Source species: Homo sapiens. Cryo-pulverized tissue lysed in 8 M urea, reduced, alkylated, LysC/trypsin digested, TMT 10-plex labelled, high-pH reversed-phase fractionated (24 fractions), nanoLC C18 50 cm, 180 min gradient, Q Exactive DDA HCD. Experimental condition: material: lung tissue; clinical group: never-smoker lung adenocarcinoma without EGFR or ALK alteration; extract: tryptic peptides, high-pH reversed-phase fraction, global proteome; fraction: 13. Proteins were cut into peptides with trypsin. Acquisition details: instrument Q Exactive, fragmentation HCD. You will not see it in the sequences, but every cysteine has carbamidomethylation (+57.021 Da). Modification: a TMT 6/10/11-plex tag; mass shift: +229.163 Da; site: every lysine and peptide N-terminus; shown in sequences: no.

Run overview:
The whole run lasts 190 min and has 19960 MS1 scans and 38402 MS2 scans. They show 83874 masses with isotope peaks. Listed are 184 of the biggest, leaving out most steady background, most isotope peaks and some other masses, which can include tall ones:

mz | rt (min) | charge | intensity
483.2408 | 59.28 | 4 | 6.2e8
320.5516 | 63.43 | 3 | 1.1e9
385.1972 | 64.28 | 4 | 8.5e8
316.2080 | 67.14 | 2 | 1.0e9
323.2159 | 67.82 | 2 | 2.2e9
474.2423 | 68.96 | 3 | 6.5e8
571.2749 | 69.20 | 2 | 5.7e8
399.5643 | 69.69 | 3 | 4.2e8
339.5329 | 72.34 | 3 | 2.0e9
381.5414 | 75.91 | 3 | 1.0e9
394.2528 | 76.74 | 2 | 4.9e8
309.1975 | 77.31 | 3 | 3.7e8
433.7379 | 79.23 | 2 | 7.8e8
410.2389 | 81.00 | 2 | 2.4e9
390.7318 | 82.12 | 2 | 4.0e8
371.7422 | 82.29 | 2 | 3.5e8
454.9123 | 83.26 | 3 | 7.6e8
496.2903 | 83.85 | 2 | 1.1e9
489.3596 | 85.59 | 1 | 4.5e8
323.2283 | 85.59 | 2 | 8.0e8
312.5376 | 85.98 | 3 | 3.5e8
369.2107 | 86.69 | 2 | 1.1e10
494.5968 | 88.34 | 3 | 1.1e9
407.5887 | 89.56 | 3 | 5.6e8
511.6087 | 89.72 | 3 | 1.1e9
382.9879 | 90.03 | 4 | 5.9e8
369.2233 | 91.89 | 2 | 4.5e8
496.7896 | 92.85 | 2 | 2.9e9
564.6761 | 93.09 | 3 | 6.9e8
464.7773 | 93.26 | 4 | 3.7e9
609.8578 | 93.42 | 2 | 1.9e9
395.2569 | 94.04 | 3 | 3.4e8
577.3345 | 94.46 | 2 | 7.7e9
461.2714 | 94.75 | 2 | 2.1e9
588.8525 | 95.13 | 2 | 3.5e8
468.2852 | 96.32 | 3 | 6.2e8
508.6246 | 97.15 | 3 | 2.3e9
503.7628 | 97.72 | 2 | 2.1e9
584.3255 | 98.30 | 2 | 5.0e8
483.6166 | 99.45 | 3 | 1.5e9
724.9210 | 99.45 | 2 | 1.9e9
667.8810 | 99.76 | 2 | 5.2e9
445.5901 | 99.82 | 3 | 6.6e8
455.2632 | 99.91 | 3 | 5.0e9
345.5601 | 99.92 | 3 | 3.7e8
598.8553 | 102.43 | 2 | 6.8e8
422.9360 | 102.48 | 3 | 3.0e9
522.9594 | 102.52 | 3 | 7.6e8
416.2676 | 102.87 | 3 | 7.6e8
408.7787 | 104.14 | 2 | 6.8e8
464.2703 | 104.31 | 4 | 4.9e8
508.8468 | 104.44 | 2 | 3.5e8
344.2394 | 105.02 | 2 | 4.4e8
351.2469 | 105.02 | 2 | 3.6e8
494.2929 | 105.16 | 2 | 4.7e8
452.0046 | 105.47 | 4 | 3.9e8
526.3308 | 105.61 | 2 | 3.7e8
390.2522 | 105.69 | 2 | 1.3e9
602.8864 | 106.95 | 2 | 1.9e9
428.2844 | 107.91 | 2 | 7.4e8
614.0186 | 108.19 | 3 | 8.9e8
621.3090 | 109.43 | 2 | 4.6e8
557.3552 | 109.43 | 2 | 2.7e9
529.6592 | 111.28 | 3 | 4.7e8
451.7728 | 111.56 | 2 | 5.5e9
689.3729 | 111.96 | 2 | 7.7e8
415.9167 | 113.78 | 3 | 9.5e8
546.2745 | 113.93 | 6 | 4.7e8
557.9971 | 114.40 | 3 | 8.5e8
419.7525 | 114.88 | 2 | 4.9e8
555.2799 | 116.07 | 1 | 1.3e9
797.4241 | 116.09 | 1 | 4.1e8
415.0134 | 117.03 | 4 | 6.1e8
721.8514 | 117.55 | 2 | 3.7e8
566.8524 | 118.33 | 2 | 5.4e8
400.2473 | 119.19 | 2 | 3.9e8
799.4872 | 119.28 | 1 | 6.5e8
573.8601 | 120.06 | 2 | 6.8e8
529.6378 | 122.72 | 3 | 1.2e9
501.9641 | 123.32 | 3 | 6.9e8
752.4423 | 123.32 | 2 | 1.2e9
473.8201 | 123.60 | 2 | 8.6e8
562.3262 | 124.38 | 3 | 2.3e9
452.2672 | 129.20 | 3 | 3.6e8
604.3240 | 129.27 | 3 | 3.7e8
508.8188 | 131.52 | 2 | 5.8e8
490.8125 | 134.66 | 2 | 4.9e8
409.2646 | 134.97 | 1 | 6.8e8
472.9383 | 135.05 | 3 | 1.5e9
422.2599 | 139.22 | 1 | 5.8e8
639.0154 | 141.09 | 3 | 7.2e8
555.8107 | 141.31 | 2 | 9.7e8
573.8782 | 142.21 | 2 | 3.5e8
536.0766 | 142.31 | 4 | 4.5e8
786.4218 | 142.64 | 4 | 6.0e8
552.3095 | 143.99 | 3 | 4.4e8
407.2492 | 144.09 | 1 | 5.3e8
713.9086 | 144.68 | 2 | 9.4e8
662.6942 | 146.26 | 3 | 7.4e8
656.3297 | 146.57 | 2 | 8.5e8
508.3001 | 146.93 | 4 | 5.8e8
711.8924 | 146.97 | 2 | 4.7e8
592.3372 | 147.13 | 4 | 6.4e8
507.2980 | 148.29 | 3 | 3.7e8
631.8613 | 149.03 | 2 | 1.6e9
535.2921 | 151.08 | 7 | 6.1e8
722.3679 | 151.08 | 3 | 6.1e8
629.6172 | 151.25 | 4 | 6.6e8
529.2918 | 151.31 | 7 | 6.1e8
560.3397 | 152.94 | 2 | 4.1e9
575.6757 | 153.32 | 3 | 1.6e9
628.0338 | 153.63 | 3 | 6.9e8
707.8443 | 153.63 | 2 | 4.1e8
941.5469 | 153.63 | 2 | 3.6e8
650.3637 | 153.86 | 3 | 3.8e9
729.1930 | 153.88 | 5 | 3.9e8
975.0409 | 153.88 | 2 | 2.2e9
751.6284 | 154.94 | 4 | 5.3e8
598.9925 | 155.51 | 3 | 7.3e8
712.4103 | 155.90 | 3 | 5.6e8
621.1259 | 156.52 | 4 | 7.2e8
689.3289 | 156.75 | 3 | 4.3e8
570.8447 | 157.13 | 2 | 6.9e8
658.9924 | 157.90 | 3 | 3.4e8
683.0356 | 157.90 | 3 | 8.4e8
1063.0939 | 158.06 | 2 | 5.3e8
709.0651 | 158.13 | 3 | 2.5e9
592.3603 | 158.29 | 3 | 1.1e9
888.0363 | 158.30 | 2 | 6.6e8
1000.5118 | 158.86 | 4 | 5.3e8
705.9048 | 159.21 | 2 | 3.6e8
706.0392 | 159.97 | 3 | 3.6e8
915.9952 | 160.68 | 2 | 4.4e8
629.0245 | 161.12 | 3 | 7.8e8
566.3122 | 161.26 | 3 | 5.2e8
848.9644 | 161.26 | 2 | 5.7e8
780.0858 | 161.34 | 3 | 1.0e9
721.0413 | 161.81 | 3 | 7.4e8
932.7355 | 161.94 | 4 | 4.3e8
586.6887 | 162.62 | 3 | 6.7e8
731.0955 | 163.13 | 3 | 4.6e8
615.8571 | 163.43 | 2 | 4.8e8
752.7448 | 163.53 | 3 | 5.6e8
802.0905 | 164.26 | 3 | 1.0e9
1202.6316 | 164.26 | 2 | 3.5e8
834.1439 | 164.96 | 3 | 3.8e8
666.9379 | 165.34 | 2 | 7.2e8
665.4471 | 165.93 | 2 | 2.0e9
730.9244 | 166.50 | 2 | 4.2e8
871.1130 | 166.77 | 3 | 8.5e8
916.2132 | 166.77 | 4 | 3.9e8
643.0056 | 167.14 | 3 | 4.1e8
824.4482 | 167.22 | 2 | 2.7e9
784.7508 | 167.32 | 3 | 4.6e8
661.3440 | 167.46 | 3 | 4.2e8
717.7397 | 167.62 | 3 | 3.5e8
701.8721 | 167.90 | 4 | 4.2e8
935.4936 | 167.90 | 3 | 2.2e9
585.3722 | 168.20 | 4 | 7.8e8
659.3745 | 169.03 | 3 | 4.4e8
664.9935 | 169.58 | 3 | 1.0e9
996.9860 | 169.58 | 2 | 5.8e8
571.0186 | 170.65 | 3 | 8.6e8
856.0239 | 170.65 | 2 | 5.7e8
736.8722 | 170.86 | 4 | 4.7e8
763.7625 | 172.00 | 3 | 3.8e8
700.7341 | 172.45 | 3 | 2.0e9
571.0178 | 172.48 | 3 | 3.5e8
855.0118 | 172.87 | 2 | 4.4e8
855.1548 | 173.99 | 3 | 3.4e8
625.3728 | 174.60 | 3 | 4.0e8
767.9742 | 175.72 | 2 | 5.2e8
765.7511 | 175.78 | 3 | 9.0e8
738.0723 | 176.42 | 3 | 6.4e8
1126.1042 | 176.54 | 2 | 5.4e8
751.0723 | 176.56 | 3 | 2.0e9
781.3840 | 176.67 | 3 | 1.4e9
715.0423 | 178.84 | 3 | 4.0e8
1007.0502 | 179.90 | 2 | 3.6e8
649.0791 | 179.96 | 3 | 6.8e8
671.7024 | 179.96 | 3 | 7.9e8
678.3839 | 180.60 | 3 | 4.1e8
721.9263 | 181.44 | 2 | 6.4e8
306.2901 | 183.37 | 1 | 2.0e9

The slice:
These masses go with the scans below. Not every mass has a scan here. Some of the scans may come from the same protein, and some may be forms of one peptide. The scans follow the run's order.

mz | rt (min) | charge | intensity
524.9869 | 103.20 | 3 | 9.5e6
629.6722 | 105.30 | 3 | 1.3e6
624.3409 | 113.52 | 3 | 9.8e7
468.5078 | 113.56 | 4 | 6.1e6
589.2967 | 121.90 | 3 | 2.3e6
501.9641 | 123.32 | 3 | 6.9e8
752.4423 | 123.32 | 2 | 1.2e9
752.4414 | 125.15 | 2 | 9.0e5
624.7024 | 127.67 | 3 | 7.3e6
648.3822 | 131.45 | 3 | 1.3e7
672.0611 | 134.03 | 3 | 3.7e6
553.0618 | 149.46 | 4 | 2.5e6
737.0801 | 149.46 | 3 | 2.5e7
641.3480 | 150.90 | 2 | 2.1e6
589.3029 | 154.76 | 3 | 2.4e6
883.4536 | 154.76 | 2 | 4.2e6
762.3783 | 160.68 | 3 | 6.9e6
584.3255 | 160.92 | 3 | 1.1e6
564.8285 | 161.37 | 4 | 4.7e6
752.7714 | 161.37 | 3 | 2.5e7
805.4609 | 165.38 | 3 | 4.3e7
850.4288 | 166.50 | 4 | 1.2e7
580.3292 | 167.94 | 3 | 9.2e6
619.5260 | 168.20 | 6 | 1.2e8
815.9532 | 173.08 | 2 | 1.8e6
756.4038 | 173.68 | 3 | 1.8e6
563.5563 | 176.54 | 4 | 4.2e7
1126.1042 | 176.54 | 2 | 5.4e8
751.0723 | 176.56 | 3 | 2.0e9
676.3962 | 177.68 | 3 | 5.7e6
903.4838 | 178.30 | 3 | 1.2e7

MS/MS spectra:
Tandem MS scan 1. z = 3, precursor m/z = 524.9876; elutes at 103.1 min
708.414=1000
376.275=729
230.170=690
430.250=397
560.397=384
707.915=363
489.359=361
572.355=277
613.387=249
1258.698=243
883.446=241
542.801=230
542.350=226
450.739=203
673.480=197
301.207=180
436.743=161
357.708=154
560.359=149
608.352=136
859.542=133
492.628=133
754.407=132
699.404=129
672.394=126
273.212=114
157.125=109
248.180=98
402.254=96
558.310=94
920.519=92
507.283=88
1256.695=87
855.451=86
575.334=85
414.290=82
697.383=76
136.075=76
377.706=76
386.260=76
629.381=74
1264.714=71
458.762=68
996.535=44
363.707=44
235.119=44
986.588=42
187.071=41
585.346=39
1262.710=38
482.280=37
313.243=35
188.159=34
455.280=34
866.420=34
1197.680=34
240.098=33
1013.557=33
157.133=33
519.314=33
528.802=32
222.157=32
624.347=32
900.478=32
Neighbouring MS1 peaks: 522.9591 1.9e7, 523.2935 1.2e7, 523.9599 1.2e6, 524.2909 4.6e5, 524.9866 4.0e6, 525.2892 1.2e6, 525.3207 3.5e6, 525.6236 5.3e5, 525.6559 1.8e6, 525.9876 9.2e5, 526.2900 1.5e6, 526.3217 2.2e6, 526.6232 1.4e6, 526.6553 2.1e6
Leading candidate: AEQRGELAIK
Estimated probability: 65%
Close rivals: AEQRGELALK 30%
Mass alone cannot separate the I and L versions.
Assigned peaks for the leading candidate:
376.275: y1
489.359: y2
560.397: y3
673.480: y4
859.542: y6
572.355: y8^2
301.207: b1
430.250: b2
558.310: b3
357.708: b4^2
900.478: b6
450.739: b6^2
1013.557: b7
507.283: b7^2
542.801: b8^2
1197.680: b9
697.383: b4-NH3
754.407: b5-NH3
377.706: b5-NH3^2
883.446: b6-NH3
996.535: b7-NH3
273.212: a1
402.254: a2
519.314: prec-NH3^3
187.071: int. GE
230.170: whole tag

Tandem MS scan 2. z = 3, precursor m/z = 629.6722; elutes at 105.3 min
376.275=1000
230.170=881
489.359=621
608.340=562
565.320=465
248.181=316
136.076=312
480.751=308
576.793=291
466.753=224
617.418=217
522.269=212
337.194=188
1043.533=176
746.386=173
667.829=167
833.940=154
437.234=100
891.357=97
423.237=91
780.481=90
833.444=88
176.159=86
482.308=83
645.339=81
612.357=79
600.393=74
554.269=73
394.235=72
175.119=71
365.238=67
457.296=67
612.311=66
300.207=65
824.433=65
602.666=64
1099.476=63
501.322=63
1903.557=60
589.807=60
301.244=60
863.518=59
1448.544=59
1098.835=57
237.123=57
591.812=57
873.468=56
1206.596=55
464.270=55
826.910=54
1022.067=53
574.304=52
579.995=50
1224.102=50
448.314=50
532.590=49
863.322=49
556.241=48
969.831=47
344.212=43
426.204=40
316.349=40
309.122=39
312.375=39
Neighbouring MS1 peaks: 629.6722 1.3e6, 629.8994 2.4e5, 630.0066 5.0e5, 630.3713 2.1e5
Leading candidate: SRAEAESM(ox)YQIK
Estimated probability: 99%
Assigned peaks:
376.275: y1
489.359: y2
617.418: y3
780.481: y4
337.194: b4^2
873.468: b6
437.234: b6^2
480.751: b7^2
554.269: b8^2
600.393: y3-NH3
863.518: y5-CH4SO
1043.533: b8-CH4SO
1206.596: b9-CH4SO
608.340: prec-CH4SO^3
136.076: Imm-Y
230.170: whole tag

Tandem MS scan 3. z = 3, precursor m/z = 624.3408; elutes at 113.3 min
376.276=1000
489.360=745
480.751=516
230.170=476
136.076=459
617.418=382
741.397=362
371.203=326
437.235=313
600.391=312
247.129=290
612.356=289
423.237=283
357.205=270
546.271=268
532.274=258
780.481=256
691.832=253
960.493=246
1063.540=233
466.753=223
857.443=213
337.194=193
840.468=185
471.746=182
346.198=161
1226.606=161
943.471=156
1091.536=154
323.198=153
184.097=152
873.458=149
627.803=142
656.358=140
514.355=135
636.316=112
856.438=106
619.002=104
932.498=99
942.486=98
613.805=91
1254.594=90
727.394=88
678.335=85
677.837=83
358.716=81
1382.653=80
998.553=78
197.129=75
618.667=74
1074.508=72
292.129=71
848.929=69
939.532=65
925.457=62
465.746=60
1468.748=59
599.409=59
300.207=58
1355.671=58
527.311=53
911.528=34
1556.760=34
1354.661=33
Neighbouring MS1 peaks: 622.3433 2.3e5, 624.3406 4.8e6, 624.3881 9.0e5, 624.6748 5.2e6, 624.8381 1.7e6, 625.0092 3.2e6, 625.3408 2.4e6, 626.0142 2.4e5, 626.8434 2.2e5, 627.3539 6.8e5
Relative to scan 2, the neutral mass is about 15.99 Da lighter. The peaks in common include scan 2's b4^2, b6, b6^2, b7^2, y1, y2, y3 and y4. Shifted by that mass, divided by the ion's charge: that scan's b8^2 to 546.271.
Leading candidate: SRAEAESMYQIK
Estimated probability: 99%
Assigned peaks:
376.276: y1
489.360: y2
617.418: y3
780.481: y4
911.528: y5
998.553: y6
337.194: b4^2
873.458: b6
437.235: b6^2
960.493: b7
480.751: b7^2
1091.536: b8
546.271: b8^2
1254.594: b9
627.803: b9^2
1382.653: b10
691.832: b10^2
599.409: y3-H2O
600.391: y3-NH3
527.311: b3-NH3
656.358: b4-NH3
727.394: b5-NH3
856.438: b6-NH3
942.486: b7-H2O
943.471: b7-NH3
471.746: b7-H2O^2
1074.508: b8-NH3
932.498: a7
1063.540: a8
1226.606: a9
1354.661: a10
618.667: prec-NH3^3
292.129: int. YQ
136.076: Imm-Y
230.170: whole tag
619.002: prec-NH3^3+i

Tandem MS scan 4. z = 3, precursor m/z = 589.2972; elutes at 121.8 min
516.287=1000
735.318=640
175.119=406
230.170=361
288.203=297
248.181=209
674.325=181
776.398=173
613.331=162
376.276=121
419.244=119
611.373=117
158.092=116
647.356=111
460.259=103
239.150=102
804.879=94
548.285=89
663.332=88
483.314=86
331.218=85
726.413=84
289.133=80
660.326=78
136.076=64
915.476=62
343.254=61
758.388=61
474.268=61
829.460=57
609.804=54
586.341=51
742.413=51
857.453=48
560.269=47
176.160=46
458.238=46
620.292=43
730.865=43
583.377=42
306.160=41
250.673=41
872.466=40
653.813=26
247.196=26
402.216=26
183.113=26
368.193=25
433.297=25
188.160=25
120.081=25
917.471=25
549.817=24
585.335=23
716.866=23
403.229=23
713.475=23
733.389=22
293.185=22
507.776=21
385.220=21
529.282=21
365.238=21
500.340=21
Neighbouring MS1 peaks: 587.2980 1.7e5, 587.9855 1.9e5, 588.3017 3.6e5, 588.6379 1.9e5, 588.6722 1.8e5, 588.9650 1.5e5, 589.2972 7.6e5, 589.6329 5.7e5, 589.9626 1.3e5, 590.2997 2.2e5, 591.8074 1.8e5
Leading candidate: TECDVREVELMR
Estimated probability: 99%
Assigned peaks:
175.119: y1
306.160: y2
419.244: y3
548.285: y4
647.356: y5
776.398: y6
516.287: y8^2
653.813: y10^2
331.218: b1
460.259: b2
620.292: b3
735.318: b4
560.269: b7^2
609.804: b8^2
674.325: b9^2
730.865: b10^2
158.092: y1-NH3
289.133: y2-NH3
402.216: y3-NH3
758.388: y6-H2O
915.476: y7-NH3
458.238: y7-NH3^2
507.776: y8-NH3^2
385.220: int. VRE
230.170: whole tag

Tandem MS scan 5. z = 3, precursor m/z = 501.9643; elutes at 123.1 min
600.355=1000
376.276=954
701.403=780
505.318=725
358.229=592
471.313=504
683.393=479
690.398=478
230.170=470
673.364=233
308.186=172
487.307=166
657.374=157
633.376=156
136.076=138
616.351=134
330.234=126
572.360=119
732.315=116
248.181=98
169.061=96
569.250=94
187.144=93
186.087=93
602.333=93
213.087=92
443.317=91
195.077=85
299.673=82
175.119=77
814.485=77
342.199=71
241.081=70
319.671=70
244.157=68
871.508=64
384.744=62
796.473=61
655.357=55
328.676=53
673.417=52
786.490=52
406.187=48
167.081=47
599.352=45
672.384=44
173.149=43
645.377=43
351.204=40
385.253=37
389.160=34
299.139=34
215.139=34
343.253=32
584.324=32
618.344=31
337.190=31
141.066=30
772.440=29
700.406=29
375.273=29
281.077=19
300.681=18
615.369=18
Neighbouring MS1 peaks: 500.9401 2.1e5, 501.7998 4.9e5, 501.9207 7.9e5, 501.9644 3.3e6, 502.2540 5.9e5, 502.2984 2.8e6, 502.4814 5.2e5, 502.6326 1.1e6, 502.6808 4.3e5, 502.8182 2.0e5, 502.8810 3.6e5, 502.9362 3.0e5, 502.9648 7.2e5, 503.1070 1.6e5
Leading candidate: QLETLGQEK
Estimated probability: 99%
Assigned peaks:
376.276: y1
505.318: y2
633.376: y3
690.398: y4
358.229: b1
471.313: b2
600.355: b3
701.403: b4
814.485: b5
871.508: b6
487.307: y2-H2O
244.157: y2-H2O^2
615.369: y3-H2O
616.351: y3-NH3
308.186: y3-H2O^2
672.384: y4-H2O
337.190: y4-NH3^2
683.393: b4-H2O
796.473: b5-H2O
330.234: a1
443.317: a2
572.360: a3
786.490: a5
186.087: int. GQ
187.144: int. TL-CO
215.139: int. TL
230.170: whole tag

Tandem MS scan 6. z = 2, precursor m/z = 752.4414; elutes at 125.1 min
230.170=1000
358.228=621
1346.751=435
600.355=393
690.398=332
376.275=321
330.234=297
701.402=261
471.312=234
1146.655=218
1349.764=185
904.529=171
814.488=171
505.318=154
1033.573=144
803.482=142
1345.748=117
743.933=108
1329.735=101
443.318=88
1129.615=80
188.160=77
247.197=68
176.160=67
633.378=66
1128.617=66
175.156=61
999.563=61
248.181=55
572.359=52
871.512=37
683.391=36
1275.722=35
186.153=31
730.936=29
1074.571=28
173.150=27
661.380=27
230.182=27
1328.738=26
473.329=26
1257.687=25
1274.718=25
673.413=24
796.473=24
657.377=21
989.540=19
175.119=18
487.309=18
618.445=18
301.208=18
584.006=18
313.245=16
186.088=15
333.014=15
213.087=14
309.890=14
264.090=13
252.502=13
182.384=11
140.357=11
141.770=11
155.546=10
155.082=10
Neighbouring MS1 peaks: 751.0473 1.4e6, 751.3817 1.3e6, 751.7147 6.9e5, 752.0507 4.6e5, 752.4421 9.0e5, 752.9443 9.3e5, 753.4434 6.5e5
The same neutral mass as scan 5, at another charge, but 2 min later. Recurring here: scan 5's b3, b4, b5, b6, y1, y2, y3 and y4.
Leading candidate: QLETLGQEK
Estimated probability: 99%
Assigned peaks:
376.275: y1
505.318: y2
633.378: y3
690.398: y4
803.482: y5
904.529: y6
1033.573: y7
1146.655: y8
358.228: b1
471.312: b2
600.355: b3
701.402: b4
814.488: b5
871.512: b6
999.563: b7
1128.617: b8
487.309: y2-H2O
683.391: b4-H2O
796.473: b5-H2O
330.234: a1
443.318: a2
572.359: a3
673.413: a4
743.933: prec-NH3^2
186.088: int. GQ
230.170: whole tag
1129.615: b8+i

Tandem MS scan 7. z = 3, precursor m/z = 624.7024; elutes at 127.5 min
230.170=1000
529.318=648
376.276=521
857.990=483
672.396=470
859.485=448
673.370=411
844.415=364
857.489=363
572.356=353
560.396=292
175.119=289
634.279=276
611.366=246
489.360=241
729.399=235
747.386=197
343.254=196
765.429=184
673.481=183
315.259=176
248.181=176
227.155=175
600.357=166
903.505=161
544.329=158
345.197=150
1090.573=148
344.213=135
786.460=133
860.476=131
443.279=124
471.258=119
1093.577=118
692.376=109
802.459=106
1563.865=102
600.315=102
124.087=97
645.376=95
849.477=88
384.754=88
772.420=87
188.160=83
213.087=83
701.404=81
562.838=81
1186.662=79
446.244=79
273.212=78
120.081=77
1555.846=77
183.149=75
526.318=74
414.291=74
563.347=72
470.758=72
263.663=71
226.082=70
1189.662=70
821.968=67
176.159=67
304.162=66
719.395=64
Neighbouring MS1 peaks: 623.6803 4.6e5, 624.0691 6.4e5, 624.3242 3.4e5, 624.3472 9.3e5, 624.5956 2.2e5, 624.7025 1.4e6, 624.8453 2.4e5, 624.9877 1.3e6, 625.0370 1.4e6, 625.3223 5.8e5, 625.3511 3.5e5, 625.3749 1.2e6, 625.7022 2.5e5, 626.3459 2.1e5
Leading candidate: IADAEQRGELAIK
Estimated probability: 65%
Close rivals: IADAEQRGELALK 30%
Mass alone cannot separate the I and L versions.
Assigned peaks for the leading candidate:
376.276: y1
489.360: y2
560.396: y3
673.481: y4
572.356: y8^2
672.396: y10^2
765.429: y12^2
343.254: b1
414.291: b2
529.318: b3
600.357: b4
729.399: b5
600.315: b9^2
692.376: b11^2
563.347: y8-H2O^2
315.259: a1
701.404: a5
230.170: whole tag

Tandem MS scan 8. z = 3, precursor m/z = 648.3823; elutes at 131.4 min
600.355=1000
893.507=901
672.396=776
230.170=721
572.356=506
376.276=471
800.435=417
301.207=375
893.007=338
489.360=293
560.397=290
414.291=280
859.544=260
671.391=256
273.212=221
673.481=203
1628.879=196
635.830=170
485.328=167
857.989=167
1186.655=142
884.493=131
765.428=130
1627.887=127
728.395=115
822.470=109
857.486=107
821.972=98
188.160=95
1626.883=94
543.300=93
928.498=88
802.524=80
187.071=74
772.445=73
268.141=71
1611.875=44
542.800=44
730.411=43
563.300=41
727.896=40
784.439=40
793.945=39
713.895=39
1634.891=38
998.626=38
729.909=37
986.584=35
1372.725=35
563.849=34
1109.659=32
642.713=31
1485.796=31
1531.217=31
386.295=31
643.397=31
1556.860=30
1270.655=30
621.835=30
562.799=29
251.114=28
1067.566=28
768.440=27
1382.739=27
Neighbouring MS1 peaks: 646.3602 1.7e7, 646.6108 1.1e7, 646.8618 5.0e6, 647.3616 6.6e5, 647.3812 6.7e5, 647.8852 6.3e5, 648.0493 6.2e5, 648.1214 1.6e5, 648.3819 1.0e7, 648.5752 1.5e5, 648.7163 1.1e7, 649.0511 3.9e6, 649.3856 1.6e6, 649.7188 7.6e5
Leading candidate: AIADAEQRGELAIK
Estimated probability: 65%
Close rivals: AIADAEQRGELALK 30%
Mass alone cannot separate the I and L versions.
Assigned peaks for the leading candidate:
376.276: y1
489.360: y2
560.397: y3
673.481: y4
802.524: y5
859.544: y6
572.356: y8^2
672.396: y10^2
729.909: y11^2
765.428: y12^2
821.972: y13^2
301.207: b1
414.291: b2
485.328: b3
600.355: b4
671.391: b5
800.435: b6
928.498: b7
542.800: b8^2
1270.655: b10
635.830: b10^2
727.896: b12^2
784.439: b13^2
998.626: y7-NH3
1067.566: b8-NH3
562.799: b9-NH3^2
273.212: a1
386.295: a2
643.397: a5
772.445: a6
642.713: prec-NH3^3
187.071: int. AD
230.170: whole tag
730.411: y11^2+i
822.470: y13^2+i

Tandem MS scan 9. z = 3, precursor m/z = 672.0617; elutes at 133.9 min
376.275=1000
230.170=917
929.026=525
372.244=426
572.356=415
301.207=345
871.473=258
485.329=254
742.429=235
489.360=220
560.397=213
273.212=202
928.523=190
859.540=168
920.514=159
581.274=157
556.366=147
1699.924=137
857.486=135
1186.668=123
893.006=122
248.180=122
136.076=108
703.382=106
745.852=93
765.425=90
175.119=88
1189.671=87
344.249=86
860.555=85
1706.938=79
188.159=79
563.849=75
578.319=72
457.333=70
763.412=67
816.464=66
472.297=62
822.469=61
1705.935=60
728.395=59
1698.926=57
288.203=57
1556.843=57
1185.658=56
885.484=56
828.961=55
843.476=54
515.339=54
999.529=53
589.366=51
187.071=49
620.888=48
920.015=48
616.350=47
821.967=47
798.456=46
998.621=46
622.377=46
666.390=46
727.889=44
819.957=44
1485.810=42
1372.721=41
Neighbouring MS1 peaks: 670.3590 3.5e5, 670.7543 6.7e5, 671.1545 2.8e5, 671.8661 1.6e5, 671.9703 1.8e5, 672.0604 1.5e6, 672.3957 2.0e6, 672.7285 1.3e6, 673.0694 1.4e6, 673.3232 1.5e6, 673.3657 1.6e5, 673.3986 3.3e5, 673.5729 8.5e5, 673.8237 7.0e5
Leading candidate: AAIADAEQRGELAIK
Estimated probability: 99%
Assigned peaks:
376.275: y1
489.360: y2
560.397: y3
859.540: y6
572.356: y8^2
765.425: y12^2
821.967: y13^2
857.486: y14^2
301.207: b1
372.244: b2
485.329: b3
556.366: b4
742.429: b6
871.473: b7
999.529: b8
578.319: b9^2
727.889: b12^2
763.412: b13^2
819.957: b14^2
998.621: y7-NH3
273.212: a1
344.249: a2
457.333: a3
843.476: a7
666.390: prec-NH3^3
187.071: int. AD
230.170: whole tag
728.395: b12^2+i
822.469: y13^2+i

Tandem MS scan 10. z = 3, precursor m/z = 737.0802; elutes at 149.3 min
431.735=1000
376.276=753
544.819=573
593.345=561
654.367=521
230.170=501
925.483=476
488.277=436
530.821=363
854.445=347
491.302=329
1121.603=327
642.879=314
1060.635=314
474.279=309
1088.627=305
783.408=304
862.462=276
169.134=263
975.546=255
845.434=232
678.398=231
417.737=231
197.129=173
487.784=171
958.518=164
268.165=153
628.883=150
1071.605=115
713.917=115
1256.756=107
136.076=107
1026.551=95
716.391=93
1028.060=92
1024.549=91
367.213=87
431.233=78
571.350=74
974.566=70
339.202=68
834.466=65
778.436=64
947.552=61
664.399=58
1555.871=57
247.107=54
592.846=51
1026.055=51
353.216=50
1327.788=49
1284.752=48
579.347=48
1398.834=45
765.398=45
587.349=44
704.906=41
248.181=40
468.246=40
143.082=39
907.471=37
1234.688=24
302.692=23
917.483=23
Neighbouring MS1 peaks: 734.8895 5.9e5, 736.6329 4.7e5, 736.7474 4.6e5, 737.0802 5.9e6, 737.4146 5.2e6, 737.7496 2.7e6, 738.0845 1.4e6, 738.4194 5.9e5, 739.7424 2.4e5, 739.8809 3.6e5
Leading candidate: FAREEIIPVAAEYDK
Estimated probability: 99%
Assigned peaks:
376.276: y1
491.302: y2
654.367: y3
783.408: y4
854.445: y5
925.483: y6
1024.549: y7
1121.603: y8
1234.688: y9
302.692: b3^2
367.213: b4^2
862.462: b5
431.735: b5^2
975.546: b6
488.277: b6^2
1088.627: b7
544.819: b7^2
593.345: b8^2
1284.752: b9
642.879: b9^2
678.398: b10^2
713.917: b11^2
1555.871: b12
778.436: b12^2
917.483: b14^2
474.279: y2-NH3
765.398: y4-H2O
907.471: y6-H2O
587.349: b3-NH3
716.391: b4-NH3
845.434: b5-NH3
958.518: b6-NH3
1071.605: b7-NH3
704.906: b11-H2O^2
834.466: a5
947.552: a6
1060.635: a7
1256.756: a9
143.082: int. AA
169.134: int. PV-CO
197.129: int. PV
268.165: int. PVA
339.202: int. PVAA
468.246: int. PVAAE
136.076: Imm-Y
230.170: whole tag

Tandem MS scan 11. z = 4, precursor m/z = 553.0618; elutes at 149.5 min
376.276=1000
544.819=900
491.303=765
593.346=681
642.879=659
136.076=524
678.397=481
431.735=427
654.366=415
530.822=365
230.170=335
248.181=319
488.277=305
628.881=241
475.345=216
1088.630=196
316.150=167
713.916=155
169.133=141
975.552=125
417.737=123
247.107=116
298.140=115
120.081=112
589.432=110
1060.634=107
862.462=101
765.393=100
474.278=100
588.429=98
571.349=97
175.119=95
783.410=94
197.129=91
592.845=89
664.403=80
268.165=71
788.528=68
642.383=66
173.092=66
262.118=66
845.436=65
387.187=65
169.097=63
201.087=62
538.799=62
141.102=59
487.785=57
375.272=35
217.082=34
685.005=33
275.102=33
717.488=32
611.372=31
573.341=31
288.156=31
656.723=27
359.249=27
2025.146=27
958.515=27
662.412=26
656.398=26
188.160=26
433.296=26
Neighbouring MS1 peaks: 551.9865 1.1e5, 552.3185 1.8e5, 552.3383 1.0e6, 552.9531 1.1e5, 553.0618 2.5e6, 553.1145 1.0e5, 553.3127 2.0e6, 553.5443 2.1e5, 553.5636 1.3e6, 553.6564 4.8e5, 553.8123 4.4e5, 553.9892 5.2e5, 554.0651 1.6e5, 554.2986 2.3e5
Same neutral mass as scan 10, at another charge and at about the same time. Recurring here: that scan's b8^2, b9^2, b10^2, b11^2, y1, y2, y3 and y4.
Leading candidate: FAREEIIPVAAEYDK
Estimated probability: 99%
Assigned peaks:
376.276: y1
491.303: y2
654.366: y3
783.410: y4
862.462: b5
431.735: b5^2
975.552: b6
488.277: b6^2
1088.630: b7
544.819: b7^2
593.346: b8^2
642.879: b9^2
678.397: b10^2
713.916: b11^2
359.249: y1-NH3
474.278: y2-NH3
765.393: y4-H2O
845.436: b5-NH3
958.515: b6-NH3
1060.634: a7
169.133: int. PV-CO
173.092: int. AE-CO
197.129: int. PV
201.087: int. AE
268.165: int. PVA
120.081: Imm-F
136.076: Imm-Y
230.170: whole tag

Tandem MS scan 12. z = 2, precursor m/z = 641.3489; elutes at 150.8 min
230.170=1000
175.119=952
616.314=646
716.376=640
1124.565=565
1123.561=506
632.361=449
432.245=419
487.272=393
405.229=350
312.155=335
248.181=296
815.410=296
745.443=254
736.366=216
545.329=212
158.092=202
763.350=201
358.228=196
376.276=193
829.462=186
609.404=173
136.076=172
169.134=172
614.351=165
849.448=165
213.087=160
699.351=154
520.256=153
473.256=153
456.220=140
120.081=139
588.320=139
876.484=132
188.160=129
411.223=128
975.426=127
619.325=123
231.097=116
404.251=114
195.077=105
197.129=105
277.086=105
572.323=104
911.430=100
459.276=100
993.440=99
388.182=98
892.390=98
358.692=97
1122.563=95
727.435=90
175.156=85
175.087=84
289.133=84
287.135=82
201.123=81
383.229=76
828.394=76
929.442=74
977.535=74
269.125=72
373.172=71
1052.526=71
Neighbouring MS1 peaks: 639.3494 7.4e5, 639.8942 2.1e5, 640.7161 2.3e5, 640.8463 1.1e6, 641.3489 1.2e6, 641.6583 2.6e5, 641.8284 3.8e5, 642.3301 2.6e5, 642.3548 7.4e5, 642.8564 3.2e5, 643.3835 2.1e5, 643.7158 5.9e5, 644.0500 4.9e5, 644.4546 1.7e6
Leading candidate: unknown

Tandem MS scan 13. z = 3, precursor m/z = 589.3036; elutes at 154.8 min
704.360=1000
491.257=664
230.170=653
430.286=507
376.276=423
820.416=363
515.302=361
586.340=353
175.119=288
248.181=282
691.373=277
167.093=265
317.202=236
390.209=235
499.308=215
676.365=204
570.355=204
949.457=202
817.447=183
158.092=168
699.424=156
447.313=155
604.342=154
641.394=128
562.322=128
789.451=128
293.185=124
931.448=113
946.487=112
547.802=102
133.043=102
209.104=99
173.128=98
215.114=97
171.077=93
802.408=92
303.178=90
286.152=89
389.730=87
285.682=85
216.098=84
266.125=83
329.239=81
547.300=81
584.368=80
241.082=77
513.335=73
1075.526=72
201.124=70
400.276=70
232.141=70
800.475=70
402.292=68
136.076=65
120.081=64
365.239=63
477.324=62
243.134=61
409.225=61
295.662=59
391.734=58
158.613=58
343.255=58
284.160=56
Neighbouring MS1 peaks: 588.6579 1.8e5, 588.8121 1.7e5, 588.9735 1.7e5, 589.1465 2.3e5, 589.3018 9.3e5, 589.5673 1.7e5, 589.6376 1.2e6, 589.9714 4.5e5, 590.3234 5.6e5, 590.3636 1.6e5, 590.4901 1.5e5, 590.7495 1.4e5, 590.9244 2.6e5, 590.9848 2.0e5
Leading candidate: SLCNLEESITSAGR
Estimated probability: 99%
Assigned peaks:
175.119: y1
232.141: y2
303.178: y3
390.209: y4
491.257: y5
604.342: y6
691.373: y7
820.416: y8
949.457: y9
317.202: b1
430.286: b2
704.360: b4
817.447: b5
946.487: b6
1075.526: b7
158.092: y1-NH3
215.114: y2-NH3
286.152: y3-NH3
802.408: y8-H2O
931.448: y9-H2O
402.292: a2
562.322: a3
676.365: a4
789.451: a5
173.128: int. SI-CO
201.124: int. SI
216.098: int. SAG
243.134: int. LE
133.043: Imm-C(cam)
230.170: whole tag

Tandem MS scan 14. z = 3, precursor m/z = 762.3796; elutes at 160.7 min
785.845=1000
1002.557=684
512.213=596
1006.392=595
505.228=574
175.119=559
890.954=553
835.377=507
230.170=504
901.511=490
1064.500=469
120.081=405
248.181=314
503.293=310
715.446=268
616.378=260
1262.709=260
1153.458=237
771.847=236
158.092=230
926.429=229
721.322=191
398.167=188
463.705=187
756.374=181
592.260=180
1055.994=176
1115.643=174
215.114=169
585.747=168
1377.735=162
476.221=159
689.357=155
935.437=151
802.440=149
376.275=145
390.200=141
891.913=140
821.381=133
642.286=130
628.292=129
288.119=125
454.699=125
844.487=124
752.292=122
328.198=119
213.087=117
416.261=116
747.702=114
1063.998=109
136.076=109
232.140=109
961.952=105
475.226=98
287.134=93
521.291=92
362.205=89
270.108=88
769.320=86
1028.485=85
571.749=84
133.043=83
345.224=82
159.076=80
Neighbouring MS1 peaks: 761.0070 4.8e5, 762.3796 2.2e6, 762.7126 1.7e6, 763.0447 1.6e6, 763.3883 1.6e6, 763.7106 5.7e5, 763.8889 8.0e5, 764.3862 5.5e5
Leading candidate: CDSCRDFITGEVISALGR
Estimated probability: 99%
Assigned peaks:
175.119: y1
232.140: y2
345.224: y3
416.261: y4
503.293: y5
616.378: y6
715.446: y7
844.487: y8
901.511: y9
1002.557: y10
1115.643: y11
1262.709: y12
1377.735: y13
890.954: y16^2
390.200: b1
505.228: b2
592.260: b3
752.292: b4
454.699: b5^2
512.213: b6^2
585.747: b7^2
642.286: b8^2
721.322: b10^2
785.845: b11^2
835.377: b12^2
891.913: b13^2
935.437: b14^2
158.092: y1-NH3
215.114: y2-NH3
328.198: y3-NH3
1006.392: b6-NH3
1153.458: b7-NH3
926.429: b14-H2O^2
961.952: b15-H2O^2
362.205: a1
756.374: prec-H2O^3
159.076: int. TG
270.108: int. TGE-H2O
288.119: int. TGE
120.081: Imm-F
133.043: Imm-C(cam)
230.170: whole tag

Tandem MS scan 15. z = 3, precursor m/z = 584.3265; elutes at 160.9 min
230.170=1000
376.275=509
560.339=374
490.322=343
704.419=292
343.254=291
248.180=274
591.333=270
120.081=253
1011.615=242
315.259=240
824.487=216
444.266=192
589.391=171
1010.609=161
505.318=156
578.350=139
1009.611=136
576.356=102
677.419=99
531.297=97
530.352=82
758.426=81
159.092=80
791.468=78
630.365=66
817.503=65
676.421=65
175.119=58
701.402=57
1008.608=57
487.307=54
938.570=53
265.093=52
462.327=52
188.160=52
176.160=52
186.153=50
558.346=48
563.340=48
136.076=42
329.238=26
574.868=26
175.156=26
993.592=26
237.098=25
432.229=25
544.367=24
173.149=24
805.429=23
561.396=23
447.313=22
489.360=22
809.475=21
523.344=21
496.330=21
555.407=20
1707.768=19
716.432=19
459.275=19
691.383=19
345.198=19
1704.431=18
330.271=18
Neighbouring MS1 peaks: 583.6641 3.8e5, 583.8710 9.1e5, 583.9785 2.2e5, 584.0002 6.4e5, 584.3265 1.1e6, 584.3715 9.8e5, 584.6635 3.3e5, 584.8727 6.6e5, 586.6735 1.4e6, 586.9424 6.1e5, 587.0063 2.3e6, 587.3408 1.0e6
Leading candidate: VDFLIENDAEK
Estimated probability: 99%
Assigned peaks:
376.275: y1
505.318: y2
576.356: y3
691.383: y4
805.429: y5
329.238: b1
444.266: b2
591.333: b3
704.419: b4
817.503: b5
487.307: y2-H2O
558.346: y3-H2O
563.340: a3
676.421: a4
120.081: Imm-F
230.170: whole tag

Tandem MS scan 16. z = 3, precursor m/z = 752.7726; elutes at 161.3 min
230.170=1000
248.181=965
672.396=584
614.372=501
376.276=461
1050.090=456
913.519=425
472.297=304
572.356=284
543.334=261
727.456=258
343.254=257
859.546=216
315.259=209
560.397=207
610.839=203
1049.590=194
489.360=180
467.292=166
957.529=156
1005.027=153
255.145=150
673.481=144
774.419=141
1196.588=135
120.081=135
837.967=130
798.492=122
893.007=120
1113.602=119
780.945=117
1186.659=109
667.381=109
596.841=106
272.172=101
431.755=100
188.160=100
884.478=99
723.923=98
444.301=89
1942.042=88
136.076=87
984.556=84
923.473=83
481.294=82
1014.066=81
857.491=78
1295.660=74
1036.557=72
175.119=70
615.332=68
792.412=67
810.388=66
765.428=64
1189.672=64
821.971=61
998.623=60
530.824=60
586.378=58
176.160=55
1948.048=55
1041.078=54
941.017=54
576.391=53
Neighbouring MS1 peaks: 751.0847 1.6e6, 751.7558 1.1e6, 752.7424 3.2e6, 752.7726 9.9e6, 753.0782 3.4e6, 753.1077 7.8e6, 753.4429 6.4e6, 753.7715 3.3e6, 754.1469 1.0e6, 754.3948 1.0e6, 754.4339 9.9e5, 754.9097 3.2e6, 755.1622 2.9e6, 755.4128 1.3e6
Compared with scan 9, the neutral mass is about 242.13 Da heavier. Recurring here: that scan's y1, y2, y3, y6, y8^2, y12^2, y13^2 and y14^2. Moved by the same mass: scan 9's b1 to 543.334 (b3 here), b2 to 614.372 (b4 here), b3 to 727.456 (b5 here), b4 to 798.492 (b6 here), b6 to 984.556 (b8 here).
Leading candidate: LEAAIADAEQRGELAIK
Estimated probability: 99%
Assigned peaks:
376.276: y1
489.360: y2
560.397: y3
673.481: y4
859.546: y6
572.356: y8^2
672.396: y10^2
765.428: y12^2
821.971: y13^2
857.491: y14^2
893.007: y15^2
957.529: y16^2
343.254: b1
472.297: b2
543.334: b3
614.372: b4
727.456: b5
798.492: b6
913.519: b7
984.556: b8
1113.602: b9
792.412: b13^2
884.478: b15^2
941.017: b16^2
998.623: y7-NH3
315.259: a1
444.301: a2
586.378: a4
230.170: whole tag

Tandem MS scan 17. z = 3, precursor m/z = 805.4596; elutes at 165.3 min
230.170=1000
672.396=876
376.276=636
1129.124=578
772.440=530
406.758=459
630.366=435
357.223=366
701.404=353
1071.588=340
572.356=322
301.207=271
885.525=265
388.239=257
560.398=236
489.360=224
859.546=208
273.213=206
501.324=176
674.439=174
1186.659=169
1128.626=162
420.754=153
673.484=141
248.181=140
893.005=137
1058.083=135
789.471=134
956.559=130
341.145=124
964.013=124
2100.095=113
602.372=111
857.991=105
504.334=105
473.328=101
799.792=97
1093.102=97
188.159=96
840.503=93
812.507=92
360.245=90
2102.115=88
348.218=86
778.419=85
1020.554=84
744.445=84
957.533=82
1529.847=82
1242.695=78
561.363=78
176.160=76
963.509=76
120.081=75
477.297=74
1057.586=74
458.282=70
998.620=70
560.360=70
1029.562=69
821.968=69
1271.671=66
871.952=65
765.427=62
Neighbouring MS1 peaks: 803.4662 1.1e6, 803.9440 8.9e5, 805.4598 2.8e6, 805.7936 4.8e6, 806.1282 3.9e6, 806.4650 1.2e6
Relative to scan 16, this peptide measures about 158.06 Da heavier. Recurring here: scan 16's y4, y6, y8^2, y10^2, y12^2, y13^2, y15^2 and y16^2. Moved by the same mass: that scan's b1 to 501.324 (b3 here), b2 to 630.366 (b4 here), b3 to 701.404 (b5 here), b4 to 772.440 (b6 here), b5 to 885.525 (b7 here).
Leading candidate: ASLEAAIADAEQRGELAIK
Estimated probability: 99%
Assigned peaks:
376.276: y1
489.360: y2
560.398: y3
673.484: y4
859.546: y6
572.356: y8^2
672.396: y10^2
1529.847: y12
765.427: y12^2
821.968: y13^2
893.005: y15^2
957.533: y16^2
1057.586: y18^2
301.207: b1
388.239: b2
501.324: b3
630.366: b4
701.404: b5
772.440: b6
885.525: b7
956.559: b8
1071.588: b9
1271.671: b11
778.419: b13^2
963.509: b17^2
998.620: y7-NH3
273.213: a1
360.245: a2
473.328: a3
602.372: a4
744.445: a6
799.792: prec-NH3^3
230.170: whole tag
964.013: b17^2+i
1058.083: y18^2+i

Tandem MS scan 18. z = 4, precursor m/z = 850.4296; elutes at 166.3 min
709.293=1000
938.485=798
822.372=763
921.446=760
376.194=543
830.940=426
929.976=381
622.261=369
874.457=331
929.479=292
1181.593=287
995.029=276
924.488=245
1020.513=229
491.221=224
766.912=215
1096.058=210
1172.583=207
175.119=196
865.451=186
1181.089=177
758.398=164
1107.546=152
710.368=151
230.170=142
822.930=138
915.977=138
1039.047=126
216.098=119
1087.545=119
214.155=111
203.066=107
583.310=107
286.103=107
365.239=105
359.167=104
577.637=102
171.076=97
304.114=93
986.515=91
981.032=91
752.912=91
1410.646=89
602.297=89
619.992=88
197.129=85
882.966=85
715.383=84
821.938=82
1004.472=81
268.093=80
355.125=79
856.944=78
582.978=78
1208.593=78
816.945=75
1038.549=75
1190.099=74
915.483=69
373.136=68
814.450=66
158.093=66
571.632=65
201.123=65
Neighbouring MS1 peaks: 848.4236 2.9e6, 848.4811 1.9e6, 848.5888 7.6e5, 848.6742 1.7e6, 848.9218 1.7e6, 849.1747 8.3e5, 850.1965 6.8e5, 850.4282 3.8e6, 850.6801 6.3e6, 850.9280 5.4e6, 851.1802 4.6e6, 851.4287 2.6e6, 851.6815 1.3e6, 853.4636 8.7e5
Leading candidate: QLYEEEIRELQSQISDTSVVLSMDNSR
Estimated probability: 99%
Assigned peaks:
175.119: y1
376.194: y3
491.221: y4
622.261: y5
709.293: y6
822.372: y7
921.446: y8
1020.513: y9
1107.546: y10
1208.593: y11
1410.646: y13
710.368: b9^2
766.912: b10^2
830.940: b11^2
874.457: b12^2
938.485: b13^2
995.029: b14^2
1038.549: b15^2
1096.058: b16^2
1190.099: b18^2
158.093: y1-NH3
359.167: y3-NH3
1004.472: b6-NH3
758.398: b10-NH3^2
821.938: b11-H2O^2
865.451: b12-H2O^2
929.479: b13-H2O^2
929.976: b13-NH3^2
986.515: b14-NH3^2
1087.545: b16-NH3^2
1181.089: b18-H2O^2
1181.593: b18-NH3^2
201.123: int. IS
203.066: int. SD
216.098: int. QS
286.103: int. SDT-H2O
304.114: int. SDT
230.170: whole tag
1039.047: b15^2+i

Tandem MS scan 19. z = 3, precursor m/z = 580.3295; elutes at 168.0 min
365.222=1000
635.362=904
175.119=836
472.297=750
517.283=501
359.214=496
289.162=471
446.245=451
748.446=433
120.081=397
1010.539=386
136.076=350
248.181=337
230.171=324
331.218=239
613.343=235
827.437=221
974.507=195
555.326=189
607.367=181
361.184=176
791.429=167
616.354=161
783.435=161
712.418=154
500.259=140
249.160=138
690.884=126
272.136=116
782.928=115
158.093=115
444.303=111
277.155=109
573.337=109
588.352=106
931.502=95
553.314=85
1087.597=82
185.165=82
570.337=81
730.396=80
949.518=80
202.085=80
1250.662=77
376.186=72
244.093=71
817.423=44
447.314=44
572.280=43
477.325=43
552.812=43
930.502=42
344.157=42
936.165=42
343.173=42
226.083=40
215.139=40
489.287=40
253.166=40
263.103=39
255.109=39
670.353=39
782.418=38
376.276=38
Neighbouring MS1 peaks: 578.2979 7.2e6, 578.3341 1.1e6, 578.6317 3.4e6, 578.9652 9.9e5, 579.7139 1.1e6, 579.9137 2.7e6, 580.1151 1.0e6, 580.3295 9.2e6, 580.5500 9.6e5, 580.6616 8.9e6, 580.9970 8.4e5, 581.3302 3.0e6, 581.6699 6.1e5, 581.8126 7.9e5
Leading candidate: ELYLFDVLRADR
Estimated probability: 99%
Assigned peaks:
175.119: y1
361.184: y3
517.283: y4
365.222: y6^2
552.812: y9^2
690.884: y11^2
359.214: b1
472.297: b2
635.362: b3
748.446: b4
1010.539: b6
782.928: b11^2
158.093: y1-NH3
272.136: y2-H2O
343.173: y3-H2O
344.157: y3-NH3
500.259: y4-NH3
613.343: y5-NH3
712.418: y6-NH3
827.437: y7-NH3
974.507: y8-NH3
1087.597: y9-NH3
1250.662: y10-NH3
331.218: a1
444.303: a2
607.367: a3
249.160: int. LY-CO
263.103: int. FD
277.155: int. LY
376.186: int. LFD
120.081: Imm-F
136.076: Imm-Y
230.171: whole tag
783.435: b11^2+i

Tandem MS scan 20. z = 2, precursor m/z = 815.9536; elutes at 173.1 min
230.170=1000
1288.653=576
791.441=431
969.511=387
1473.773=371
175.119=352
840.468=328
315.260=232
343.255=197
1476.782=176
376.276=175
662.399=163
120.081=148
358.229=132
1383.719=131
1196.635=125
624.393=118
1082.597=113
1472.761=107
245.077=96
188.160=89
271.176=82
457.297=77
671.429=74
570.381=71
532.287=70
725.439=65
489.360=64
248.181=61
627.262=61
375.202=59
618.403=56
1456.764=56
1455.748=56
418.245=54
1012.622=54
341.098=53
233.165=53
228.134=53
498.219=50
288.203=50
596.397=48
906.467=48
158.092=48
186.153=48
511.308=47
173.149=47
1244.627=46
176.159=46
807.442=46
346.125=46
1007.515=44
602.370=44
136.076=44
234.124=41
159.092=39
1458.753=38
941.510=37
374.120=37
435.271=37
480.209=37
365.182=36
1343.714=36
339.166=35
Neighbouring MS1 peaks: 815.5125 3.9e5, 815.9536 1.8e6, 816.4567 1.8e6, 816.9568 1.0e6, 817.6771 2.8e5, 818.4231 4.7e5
Leading candidate: LE(-h2o)GLTDEINFLR
Estimated probability: 90%
Assigned peaks:
175.119: y1
288.203: y2
435.271: y3
662.399: y5
791.441: y6
906.467: y7
1007.515: y8
1288.653: y11
343.255: b1
511.308: b3
624.393: b4
725.439: b5
840.468: b6
969.511: b7
1082.597: b8
1196.635: b9
1343.714: b10
158.092: y1-NH3
271.176: y2-NH3
418.245: y3-NH3
532.287: y4-NH3
315.260: a1
596.397: a4
941.510: a7
807.442: prec-NH3^2
228.134: int. IN
245.077: int. DE
346.125: int. TDE
375.202: int. INF
120.081: Imm-F
230.170: whole tag

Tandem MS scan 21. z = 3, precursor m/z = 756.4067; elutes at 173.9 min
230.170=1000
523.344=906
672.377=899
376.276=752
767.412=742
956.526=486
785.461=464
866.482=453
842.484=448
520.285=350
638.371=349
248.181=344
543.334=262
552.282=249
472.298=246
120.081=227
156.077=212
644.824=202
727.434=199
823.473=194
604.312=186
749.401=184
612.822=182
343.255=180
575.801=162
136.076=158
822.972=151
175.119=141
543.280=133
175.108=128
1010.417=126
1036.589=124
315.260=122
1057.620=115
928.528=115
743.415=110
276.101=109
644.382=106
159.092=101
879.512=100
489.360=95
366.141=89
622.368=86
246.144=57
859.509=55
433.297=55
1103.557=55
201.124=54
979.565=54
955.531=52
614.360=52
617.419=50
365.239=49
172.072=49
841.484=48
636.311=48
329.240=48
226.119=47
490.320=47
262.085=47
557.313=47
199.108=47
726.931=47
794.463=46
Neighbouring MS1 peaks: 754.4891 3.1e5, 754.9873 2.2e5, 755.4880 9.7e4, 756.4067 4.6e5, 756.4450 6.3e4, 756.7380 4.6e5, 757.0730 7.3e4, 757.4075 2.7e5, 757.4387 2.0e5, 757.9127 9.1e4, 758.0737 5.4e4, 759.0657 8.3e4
Leading candidate: LEAELGNM(ox)QGLVEDFK
Estimated probability: 99%
Assigned peaks:
376.276: y1
523.344: y2
638.371: y3
767.412: y4
866.482: y5
979.565: y6
1036.589: y7
343.255: b1
472.298: b2
543.334: b3
672.377: b4
785.461: b5
842.484: b6
956.526: b7
1103.557: b8
749.401: y4-H2O
315.260: a1
644.382: a4
928.528: a7
172.072: int. GN
262.085: int. NM(ox)
276.101: int. M(ox)Q
120.081: Imm-F
230.170: whole tag

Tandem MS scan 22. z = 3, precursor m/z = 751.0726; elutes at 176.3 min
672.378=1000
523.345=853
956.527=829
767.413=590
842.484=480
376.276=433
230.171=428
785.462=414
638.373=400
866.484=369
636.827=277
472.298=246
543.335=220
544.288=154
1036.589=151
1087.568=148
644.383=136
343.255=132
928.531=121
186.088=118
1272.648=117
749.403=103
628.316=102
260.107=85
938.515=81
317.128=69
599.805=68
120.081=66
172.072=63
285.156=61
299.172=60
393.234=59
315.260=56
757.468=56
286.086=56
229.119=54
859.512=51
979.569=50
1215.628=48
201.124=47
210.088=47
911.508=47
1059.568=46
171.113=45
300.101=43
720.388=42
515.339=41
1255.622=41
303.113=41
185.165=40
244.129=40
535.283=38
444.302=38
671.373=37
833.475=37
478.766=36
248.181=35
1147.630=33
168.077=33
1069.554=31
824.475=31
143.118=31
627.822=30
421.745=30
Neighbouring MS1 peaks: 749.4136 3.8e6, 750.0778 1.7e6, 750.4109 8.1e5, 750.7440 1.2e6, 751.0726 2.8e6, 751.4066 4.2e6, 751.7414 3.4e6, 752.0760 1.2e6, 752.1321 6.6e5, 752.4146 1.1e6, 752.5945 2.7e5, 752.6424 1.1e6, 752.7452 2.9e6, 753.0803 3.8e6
Relative to scan 21, this peptide measures about 16.00 Da lighter. Shared peaks include that scan's b7, y1, y2, y3, y4, y5, y6 and y7. Shifted by that mass: scan 21's b8 to 1087.568.
Leading candidate: LEAELGNMQGLVEDFK
Estimated probability: 99%
Assigned peaks:
376.276: y1
523.345: y2
638.373: y3
767.413: y4
866.484: y5
979.569: y6
1036.589: y7
343.255: b1
472.298: b2
543.335: b3
672.378: b4
785.462: b5
842.484: b6
956.527: b7
1087.568: b8
1215.628: b9
1272.648: b10
749.403: y4-H2O
1147.630: y8-NH3
824.475: b6-H2O
938.515: b7-H2O
1069.554: b8-H2O
1255.622: b10-NH3
315.260: a1
444.302: a2
515.339: a3
644.383: a4
757.468: a5
928.531: a7
1059.568: a8
143.118: int. LG-CO
171.113: int. LG
172.072: int. GN
186.088: int. QG
201.124: int. VE-CO
229.119: int. VE
260.107: int. MQ
285.156: int. LGN
299.172: int. QGL
303.113: int. GNM
317.128: int. MQG
120.081: Imm-F
230.171: whole tag

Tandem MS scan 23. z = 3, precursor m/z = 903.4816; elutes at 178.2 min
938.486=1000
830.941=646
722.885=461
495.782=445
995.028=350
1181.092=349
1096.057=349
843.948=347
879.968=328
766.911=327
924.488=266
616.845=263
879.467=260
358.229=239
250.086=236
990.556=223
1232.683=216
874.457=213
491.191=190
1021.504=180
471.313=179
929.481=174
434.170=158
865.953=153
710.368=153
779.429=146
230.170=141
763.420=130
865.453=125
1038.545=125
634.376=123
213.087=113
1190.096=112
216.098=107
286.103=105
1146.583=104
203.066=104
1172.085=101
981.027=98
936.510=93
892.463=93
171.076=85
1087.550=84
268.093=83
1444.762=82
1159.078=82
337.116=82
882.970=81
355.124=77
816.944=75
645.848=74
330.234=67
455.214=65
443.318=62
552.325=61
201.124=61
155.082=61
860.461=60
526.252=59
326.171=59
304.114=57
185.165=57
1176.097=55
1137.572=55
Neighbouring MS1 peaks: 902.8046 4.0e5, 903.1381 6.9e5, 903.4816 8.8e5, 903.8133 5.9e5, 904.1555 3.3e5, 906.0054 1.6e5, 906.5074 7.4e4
Relative to scan 18, this peptide measures about 690.27 Da lighter. The peaks in common include scan 18's b10^2, b11^2, b12^2, b13^2, b14^2, b15^2, b16^2 and b18^2.
Leading candidate: QLYEEEIRELQSQISDTSVVL
Estimated probability: 99%
Assigned peaks:
1176.097: y20^2
358.229: b1
471.313: b2
634.376: b3
763.420: b4
892.463: b5
1021.504: b6
645.848: b8^2
710.368: b9^2
766.911: b10^2
830.941: b11^2
874.457: b12^2
938.486: b13^2
995.028: b14^2
1038.545: b15^2
1096.057: b16^2
1146.583: b17^2
1190.096: b18^2
865.453: b12-H2O^2
929.481: b13-H2O^2
1087.550: b16-NH3^2
1137.572: b17-H2O^2
1181.092: b18-H2O^2
443.318: a2
201.124: int. IS
203.066: int. SD
216.098: int. QS
286.103: int. SDT-H2O
304.114: int. SDT
230.170: whole tag
865.953: b12-H2O^2+i

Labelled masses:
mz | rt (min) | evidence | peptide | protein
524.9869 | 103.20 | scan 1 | AEQRGELAIK (I or L uncertain) | KRT8 (or a close relative)
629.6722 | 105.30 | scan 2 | SRAEAESM(ox)YQIK | KRT8 (or a close relative)
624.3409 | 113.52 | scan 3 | SRAEAESMYQIK | KRT8 (or a close relative)
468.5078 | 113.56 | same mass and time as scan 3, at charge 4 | SRAEAESMYQIK | KRT8 (or a close relative)
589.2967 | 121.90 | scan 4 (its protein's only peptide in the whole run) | TECDVREVELMR | CORO7 (rests on one peptide)
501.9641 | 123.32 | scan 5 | QLETLGQEK | KRT8 (or a close relative)
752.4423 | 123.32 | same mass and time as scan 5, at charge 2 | QLETLGQEK | KRT8 (or a close relative)
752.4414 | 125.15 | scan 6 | QLETLGQEK | KRT8 (or a close relative)
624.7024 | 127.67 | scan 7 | IADAEQRGELAIK (I or L uncertain) | KRT8 (or a close relative)
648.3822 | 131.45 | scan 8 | AIADAEQRGELAIK (I or L uncertain) | KRT8 (or a close relative)
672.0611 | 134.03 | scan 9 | AAIADAEQRGELAIK | KRT8 (or a close relative)
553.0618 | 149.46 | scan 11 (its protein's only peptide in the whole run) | FAREEIIPVAAEYDK | ACADM (rests on one peptide)
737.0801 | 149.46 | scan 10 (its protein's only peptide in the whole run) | FAREEIIPVAAEYDK | ACADM (rests on one peptide)
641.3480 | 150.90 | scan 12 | not assigned | -
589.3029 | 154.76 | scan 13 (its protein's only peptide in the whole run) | SLCNLEESITSAGR | FAM98B (rests on one peptide)
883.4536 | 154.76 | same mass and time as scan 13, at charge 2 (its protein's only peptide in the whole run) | SLCNLEESITSAGR | FAM98B (rests on one peptide)
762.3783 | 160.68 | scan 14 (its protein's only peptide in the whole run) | CDSCRDFITGEVISALGR | ABLIM3 (rests on one peptide)
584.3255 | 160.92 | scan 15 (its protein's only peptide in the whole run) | VDFLIENDAEK | USH1C (rests on one peptide)
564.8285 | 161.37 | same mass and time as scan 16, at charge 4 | LEAAIADAEQRGELAIK | KRT8 (or a close relative)
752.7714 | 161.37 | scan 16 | LEAAIADAEQRGELAIK | KRT8 (or a close relative)
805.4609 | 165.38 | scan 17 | ASLEAAIADAEQRGELAIK | KRT8 (or a close relative)
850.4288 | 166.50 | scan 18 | QLYEEEIRELQSQISDTSVVLSMDNSR | KRT8 (or a close relative)
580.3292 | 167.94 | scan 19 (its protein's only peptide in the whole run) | ELYLFDVLRADR | ASNS (rests on one peptide)
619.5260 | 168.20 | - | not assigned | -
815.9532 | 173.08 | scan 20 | LE(-h2o)GLTDEINFLR | KRT8 (or a close relative)
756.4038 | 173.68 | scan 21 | LEAELGNM(ox)QGLVEDFK | KRT8 (or a close relative)
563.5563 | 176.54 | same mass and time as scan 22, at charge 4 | LEAELGNMQGLVEDFK | KRT8 (or a close relative)
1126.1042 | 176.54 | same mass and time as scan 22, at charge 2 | LEAELGNMQGLVEDFK | KRT8 (or a close relative)
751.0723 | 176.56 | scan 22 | LEAELGNMQGLVEDFK | KRT8 (or a close relative)
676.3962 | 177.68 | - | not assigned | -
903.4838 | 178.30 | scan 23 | QLYEEEIRELQSQISDTSVVL | KRT8 (or a close relative)

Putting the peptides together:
- Scans 1, 2, 3, 5, 6, 7, 8, 9, 16, 17, 18, 20, 21, 22 and 23: 12 peptides of Keratin, type II cytoskeletal 8 (KRT8, P05787). These scans cover residues 150-158, 161-176, 214-252, 274-285 and 329-347 of its 483 residues. 3 of the peptides could also come from a close relative.